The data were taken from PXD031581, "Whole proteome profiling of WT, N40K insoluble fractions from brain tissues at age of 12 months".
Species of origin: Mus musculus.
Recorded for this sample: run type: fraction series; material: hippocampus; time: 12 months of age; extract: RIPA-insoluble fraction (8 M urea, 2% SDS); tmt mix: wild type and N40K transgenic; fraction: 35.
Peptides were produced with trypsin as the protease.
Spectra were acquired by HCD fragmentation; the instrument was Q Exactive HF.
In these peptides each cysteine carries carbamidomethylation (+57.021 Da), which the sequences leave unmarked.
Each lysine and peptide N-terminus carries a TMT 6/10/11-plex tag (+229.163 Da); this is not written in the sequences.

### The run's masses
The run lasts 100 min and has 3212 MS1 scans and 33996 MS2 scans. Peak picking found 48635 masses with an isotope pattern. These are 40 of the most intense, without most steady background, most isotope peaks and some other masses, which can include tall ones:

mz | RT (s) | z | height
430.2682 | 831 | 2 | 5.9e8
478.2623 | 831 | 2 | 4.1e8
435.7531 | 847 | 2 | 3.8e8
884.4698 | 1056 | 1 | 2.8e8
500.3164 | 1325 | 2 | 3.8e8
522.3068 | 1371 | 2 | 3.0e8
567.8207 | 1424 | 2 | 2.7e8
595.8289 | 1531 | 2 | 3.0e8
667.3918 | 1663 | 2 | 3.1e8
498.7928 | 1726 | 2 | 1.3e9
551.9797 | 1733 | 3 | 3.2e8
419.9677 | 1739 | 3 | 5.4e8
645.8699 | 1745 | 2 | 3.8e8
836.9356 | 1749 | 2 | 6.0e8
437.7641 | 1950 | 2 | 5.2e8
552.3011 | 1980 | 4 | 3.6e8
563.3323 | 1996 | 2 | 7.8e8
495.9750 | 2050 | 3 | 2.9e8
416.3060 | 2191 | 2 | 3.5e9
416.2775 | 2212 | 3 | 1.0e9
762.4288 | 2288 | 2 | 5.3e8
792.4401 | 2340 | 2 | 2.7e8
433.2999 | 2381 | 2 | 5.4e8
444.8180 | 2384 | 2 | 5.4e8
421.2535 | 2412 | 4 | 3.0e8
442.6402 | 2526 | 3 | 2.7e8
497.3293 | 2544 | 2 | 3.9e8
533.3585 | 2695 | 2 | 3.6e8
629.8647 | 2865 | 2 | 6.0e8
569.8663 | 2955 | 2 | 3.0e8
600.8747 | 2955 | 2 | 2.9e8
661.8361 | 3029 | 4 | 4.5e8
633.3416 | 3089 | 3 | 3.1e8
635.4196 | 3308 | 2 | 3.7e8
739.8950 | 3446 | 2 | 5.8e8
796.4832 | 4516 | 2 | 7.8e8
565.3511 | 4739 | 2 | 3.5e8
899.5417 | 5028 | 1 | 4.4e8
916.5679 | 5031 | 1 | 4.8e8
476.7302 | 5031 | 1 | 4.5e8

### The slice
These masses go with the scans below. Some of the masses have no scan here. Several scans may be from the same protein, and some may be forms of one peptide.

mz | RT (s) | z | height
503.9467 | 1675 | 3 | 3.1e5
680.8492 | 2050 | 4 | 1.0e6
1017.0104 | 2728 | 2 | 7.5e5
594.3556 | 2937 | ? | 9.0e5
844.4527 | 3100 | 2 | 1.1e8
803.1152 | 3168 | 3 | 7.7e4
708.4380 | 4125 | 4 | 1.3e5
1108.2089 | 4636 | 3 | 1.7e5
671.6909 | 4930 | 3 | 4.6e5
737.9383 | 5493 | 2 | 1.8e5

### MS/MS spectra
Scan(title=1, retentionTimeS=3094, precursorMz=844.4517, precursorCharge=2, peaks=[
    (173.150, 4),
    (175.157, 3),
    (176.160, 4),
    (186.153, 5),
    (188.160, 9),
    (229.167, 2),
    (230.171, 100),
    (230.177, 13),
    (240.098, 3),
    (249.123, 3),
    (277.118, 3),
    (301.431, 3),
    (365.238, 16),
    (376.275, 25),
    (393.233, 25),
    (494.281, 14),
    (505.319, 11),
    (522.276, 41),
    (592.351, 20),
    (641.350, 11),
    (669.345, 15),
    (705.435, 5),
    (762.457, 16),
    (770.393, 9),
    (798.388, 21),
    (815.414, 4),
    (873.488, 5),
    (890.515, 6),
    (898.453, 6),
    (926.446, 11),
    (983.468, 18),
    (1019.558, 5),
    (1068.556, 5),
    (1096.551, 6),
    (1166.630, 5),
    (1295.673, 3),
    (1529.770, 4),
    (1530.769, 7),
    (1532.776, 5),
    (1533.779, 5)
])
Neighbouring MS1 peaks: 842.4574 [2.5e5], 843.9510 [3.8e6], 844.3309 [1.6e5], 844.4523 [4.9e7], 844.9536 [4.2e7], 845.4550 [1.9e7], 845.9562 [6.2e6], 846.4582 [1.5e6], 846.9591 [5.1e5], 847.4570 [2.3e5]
Peak identities:
ion	m/z
y1+ +K	376.275
y2+ +E	505.319
y3+ +S	592.351
y4+ +L	705.435
y5+ +G	762.457
y6+ +Q	890.515
y7+ +E	1019.558
y8+ +F	1166.630
y9+ +E	1295.673
b1+ +Y	393.233
b2+ +E	522.276
b3+ +F	669.345
b4+ +E	798.388
b5+ +Q	926.446
b6+ +G	983.468
b7+ +L	1096.551
y6-NH3+	873.488
a1+	365.238
a2+	494.281
a3+	641.350
a4+	770.393
a5+	898.453
a7+	1068.556
internal EF-CO	249.123
internal EF	277.118
cleaved tag	230.171
Best candidate: YEFEQGLSEK (0.99)
Source protein: MICOS complex subunit Mic60 (Immt, Q8CAQ8)

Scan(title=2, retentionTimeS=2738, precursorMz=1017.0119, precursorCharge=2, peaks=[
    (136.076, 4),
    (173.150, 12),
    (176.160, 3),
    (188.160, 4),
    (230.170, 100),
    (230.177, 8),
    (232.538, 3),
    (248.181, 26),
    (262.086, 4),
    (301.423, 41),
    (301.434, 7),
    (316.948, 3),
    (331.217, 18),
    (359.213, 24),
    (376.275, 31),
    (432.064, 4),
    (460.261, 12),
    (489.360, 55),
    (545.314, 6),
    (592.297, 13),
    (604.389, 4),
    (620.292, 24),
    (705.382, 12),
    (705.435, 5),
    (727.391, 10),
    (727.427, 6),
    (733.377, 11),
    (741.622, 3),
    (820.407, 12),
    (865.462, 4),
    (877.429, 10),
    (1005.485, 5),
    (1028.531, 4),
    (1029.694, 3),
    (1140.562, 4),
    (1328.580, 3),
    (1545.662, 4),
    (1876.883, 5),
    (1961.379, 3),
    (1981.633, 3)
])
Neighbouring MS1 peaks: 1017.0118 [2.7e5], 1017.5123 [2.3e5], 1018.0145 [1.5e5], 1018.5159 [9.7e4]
Peak identities:
ion	m/z
y1+ +K	376.275
y2+ +I	489.360
y3+ +D	604.389
y4+ +T	705.435
y5+ +C	865.462
y6+ +Y	1028.531
b1+ +E	359.213
b2+ +T	460.261
b3+ +C	620.292
b4+ +L	733.377
b5+ +S	820.407
b6+ +G	877.429
b7+ +Q	1005.485
b9+ +YC	1328.580
a1+	331.217
a3+	592.297
a4+	705.382
internal TC	262.086
Y immonium	136.076
cleaved tag	230.170
Best candidate: ETCLSGQYCTDIK (0.99)
Source protein: Rho GTPase-activating protein 5 (Arhgap5, P97393)

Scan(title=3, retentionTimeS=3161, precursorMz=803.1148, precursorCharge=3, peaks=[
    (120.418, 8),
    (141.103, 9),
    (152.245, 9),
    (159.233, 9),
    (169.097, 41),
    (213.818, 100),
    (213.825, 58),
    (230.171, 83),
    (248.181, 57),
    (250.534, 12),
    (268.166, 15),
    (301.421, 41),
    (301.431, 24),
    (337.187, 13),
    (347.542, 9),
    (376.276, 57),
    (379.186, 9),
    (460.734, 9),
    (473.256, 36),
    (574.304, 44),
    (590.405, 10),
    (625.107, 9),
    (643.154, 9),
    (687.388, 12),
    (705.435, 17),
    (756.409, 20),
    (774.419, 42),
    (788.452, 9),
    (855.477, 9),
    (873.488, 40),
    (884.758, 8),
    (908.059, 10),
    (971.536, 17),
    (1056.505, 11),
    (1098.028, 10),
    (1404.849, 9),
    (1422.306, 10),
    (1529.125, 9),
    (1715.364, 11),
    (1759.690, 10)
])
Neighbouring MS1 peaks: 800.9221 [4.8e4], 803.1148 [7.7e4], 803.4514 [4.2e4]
Peak identities:
ion	m/z
y1+ +K	376.276
y3+ +TI	590.405
y4+ +D	705.435
y6+ +HE	971.536
b3+ +AGD	473.256
b4+ +T	574.304
b5+ +L	687.388
b6+ +S	774.419
b7+ +V	873.488
b6-H2O+	756.409
b7-H2O+	855.477
internal VPA	268.166
internal PAPA	337.187
cleaved tag	230.171
Best candidate: AGDTLSVPAPAVQHEDTIK (0.99)
Source protein: MICOS complex subunit Mic60 (Immt, Q8CAQ8)

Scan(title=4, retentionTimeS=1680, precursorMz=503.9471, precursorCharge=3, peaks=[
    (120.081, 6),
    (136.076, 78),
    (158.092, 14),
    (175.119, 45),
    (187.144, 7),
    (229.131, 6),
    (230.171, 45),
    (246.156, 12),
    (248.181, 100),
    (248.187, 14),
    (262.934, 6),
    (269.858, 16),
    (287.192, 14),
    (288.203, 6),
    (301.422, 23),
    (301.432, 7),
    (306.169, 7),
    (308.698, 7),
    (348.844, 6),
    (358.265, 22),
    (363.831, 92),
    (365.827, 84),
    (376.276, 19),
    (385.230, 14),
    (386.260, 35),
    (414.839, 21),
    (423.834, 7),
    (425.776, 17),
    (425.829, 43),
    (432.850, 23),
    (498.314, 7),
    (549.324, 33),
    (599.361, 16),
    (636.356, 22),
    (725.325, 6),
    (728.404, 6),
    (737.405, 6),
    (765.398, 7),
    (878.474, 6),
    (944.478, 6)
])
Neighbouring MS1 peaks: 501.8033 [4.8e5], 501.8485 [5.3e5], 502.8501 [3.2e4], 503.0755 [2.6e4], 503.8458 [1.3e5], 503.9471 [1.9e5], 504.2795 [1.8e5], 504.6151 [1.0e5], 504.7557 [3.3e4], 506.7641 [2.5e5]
Peak identities:
ion	m/z
y1+ +R	175.119
y2+ +A	246.156
y5++ +TLR	308.698
b1+ +G	287.192
b2+ +V	386.260
b3+ +Y	549.324
b4+ +S	636.356
b5+ +E	765.398
y1-NH3+	158.092
y2-NH3+	229.131
y3-NH3+	385.230
y4-NH3+	498.314
y5-NH3+	599.361
y6-NH3+	728.404
y8-NH3+	944.478
a2+	358.265
a5+	737.405
Y immonium	136.076
cleaved tag	230.171
Best candidate: GVYSEETLRAR (0.99)
Source protein: MICOS complex subunit Mic60 (Immt, Q8CAQ8)

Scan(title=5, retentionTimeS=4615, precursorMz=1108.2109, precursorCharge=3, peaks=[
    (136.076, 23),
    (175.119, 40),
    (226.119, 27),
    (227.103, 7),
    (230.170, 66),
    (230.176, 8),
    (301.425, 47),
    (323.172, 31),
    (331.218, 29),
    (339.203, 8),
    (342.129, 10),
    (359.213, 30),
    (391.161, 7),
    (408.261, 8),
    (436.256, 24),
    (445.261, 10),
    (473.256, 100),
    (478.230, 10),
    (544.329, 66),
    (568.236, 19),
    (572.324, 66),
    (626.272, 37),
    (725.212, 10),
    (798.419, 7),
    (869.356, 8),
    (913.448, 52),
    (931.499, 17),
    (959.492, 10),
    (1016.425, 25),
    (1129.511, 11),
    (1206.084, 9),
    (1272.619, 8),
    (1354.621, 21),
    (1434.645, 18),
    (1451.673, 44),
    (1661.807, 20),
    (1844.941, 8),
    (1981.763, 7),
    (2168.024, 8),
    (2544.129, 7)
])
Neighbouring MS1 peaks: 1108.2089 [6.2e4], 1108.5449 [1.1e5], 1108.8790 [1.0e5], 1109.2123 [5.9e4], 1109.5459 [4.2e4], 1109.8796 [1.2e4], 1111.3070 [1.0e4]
Peak identities:
ion	m/z
y1+ +R	175.119
y4+ +CQY	626.272
y6+ +NE	869.356
y7+ +F	1016.425
y8+ +I	1129.511
y10+ +PQ	1354.621
y11+ +P	1451.673
b1+ +E	359.213
b2+ +N	473.256
b3+ +V	572.324
b5+ +PE	798.419
b6+ +D	913.448
b13+	1661.807
y11-NH3+	1434.645
a1+	331.218
a2+	445.261
a3+	544.329
internal PQ	226.119
internal PE	227.103
internal PPQ	323.172
internal PQI	339.203
internal PED	342.129
internal FNE	391.161
internal LPPQ	436.256
Y immonium	136.076
cleaved tag	230.170
Best candidate: ENVPEDSRPSTGYPLPPQIFNECQYR (0.99)
Source protein: Adapter Sh3bgrl (Sh3bgrl, Q9JJU8)

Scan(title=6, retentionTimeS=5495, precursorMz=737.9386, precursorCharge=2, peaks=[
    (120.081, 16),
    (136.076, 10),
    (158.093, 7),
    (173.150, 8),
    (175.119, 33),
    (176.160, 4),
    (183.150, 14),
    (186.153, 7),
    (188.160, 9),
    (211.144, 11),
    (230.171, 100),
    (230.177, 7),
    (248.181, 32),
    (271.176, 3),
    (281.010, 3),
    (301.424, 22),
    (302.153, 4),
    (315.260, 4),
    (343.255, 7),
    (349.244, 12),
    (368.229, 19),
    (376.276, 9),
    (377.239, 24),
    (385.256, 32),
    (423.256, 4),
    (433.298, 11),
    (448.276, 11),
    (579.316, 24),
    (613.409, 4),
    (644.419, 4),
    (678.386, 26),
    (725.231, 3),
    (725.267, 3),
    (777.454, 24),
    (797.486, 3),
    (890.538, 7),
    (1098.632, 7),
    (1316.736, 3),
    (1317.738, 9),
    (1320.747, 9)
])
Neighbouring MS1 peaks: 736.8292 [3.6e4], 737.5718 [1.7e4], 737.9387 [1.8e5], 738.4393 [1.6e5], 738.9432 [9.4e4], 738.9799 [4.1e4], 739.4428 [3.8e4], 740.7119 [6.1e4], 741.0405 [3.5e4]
Peak identities:
ion	m/z
y1+ +R	175.119
y3+ +PL	385.256
y7+	797.486
y10+ +AMV	1098.632
b1+ +F	377.239
b2+ +A	448.276
b3+ +M	579.316
b4+ +V	678.386
b5+ +V	777.454
b6+ +I	890.538
y1-NH3+	158.093
y2-NH3+	271.176
y3-NH3+	368.229
a1+	349.244
internal PL-CO	183.150
internal PL	211.144
internal AMV	302.153
F immonium	120.081
cleaved tag	230.171
Best candidate: FAMVVIAEPLR (0.99)
Source protein: Plexin-B2 (Plxnb2, B2RXS4)

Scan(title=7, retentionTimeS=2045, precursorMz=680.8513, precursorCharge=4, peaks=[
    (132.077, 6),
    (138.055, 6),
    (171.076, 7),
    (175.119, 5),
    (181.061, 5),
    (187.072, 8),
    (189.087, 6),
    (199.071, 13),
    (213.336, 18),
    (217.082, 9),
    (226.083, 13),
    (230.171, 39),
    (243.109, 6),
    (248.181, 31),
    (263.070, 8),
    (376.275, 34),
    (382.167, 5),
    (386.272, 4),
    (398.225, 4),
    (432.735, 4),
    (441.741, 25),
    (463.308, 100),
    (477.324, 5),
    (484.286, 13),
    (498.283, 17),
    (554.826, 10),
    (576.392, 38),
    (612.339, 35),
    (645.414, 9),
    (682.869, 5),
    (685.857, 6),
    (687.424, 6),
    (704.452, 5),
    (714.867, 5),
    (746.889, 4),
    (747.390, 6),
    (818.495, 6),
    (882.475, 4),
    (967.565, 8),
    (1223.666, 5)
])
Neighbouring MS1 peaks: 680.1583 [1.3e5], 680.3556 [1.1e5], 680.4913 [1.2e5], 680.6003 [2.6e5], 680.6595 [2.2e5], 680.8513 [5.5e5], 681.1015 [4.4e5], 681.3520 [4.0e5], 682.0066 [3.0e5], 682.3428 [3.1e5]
Peak identities:
ion	m/z
y1+ +K	376.275
y2+ +S	463.308
y3+ +L	576.392
y4+ +Q	704.452
y5+ +N	818.495
b1+ +R	386.272
b5++	398.225
b6+ +S	882.475
b6++	441.741
b7++ +I	498.283
b8++ +I	554.826
b9+ +D	1223.666
b9++	612.339
b10++ +M(+15.99)	685.857
y4-NH3+	687.424
b6-H2O++	432.735
internal GE	187.072
internal ES-CO	189.087
internal ES-H2O	199.071
internal ES	217.082
internal NQ	243.109
internal DM(+15.99)	263.070
cleaved tag	230.171
Best candidate: RSHNASIIDM(+15.99)GEESENQLSK at M+1 (0.99)
Source protein: Calcium-dependent secretion activator 1 (Cadps, Q80TJ1)

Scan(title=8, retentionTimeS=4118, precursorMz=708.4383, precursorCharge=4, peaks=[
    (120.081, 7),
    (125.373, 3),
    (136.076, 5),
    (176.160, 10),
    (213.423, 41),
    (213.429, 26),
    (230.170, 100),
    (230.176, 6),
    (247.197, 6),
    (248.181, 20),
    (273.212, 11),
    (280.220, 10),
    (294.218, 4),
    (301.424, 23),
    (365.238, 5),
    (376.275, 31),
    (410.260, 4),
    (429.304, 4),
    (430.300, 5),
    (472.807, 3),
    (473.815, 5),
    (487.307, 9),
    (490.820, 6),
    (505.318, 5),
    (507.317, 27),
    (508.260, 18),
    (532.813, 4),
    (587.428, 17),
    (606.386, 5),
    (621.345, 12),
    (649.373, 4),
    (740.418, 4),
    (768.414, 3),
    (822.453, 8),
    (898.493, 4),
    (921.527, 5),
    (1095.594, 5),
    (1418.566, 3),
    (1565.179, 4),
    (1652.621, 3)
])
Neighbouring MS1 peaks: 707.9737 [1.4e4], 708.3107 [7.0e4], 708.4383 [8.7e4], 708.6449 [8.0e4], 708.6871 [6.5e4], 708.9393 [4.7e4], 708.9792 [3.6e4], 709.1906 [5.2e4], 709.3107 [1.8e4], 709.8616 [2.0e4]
Peak identities:
ion	m/z
y1+ +K	376.275
y2+ +M	507.317
y3+ +V	606.386
y5+ +SE	822.453
y6+ +V	921.527
y8+ +SS	1095.594
b1+ +K	587.428
b1++	294.218
b5-H2O++	490.820
cleaved tag	230.170
Best candidate: KPVQSGPLKISSVSEVMK (0.90)
Source protein: MICOS complex subunit Mic60 (Immt, Q8CAQ8)

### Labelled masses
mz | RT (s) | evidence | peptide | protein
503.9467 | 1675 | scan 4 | GVYSEETLRAR | Immt
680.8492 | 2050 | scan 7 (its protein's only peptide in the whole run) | RSHNASIIDM(+15.99)GEESENQLSK at M+1 | Cadps (rests on one peptide)
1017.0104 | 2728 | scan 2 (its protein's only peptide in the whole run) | ETCLSGQYCTDIK | Arhgap5 (rests on one peptide)
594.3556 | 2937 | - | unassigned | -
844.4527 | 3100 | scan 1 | YEFEQGLSEK | Immt
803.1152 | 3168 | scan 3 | AGDTLSVPAPAVQHEDTIK | Immt
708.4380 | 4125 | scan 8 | KPVQSGPLKISSVSEVMK | Immt
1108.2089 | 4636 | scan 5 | ENVPEDSRPSTGYPLPPQIFNECQYR | Sh3bgrl
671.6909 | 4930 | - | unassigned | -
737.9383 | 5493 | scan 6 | FAMVVIAEPLR | Plxnb2

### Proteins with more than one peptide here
- Scans 1, 3, 4 and 8: 4 peptides of MICOS complex subunit Mic60 (Immt, Q8CAQ8). These scans cover residues 102-119, 151-169, 506-515 and 623-633 of its 757 residues.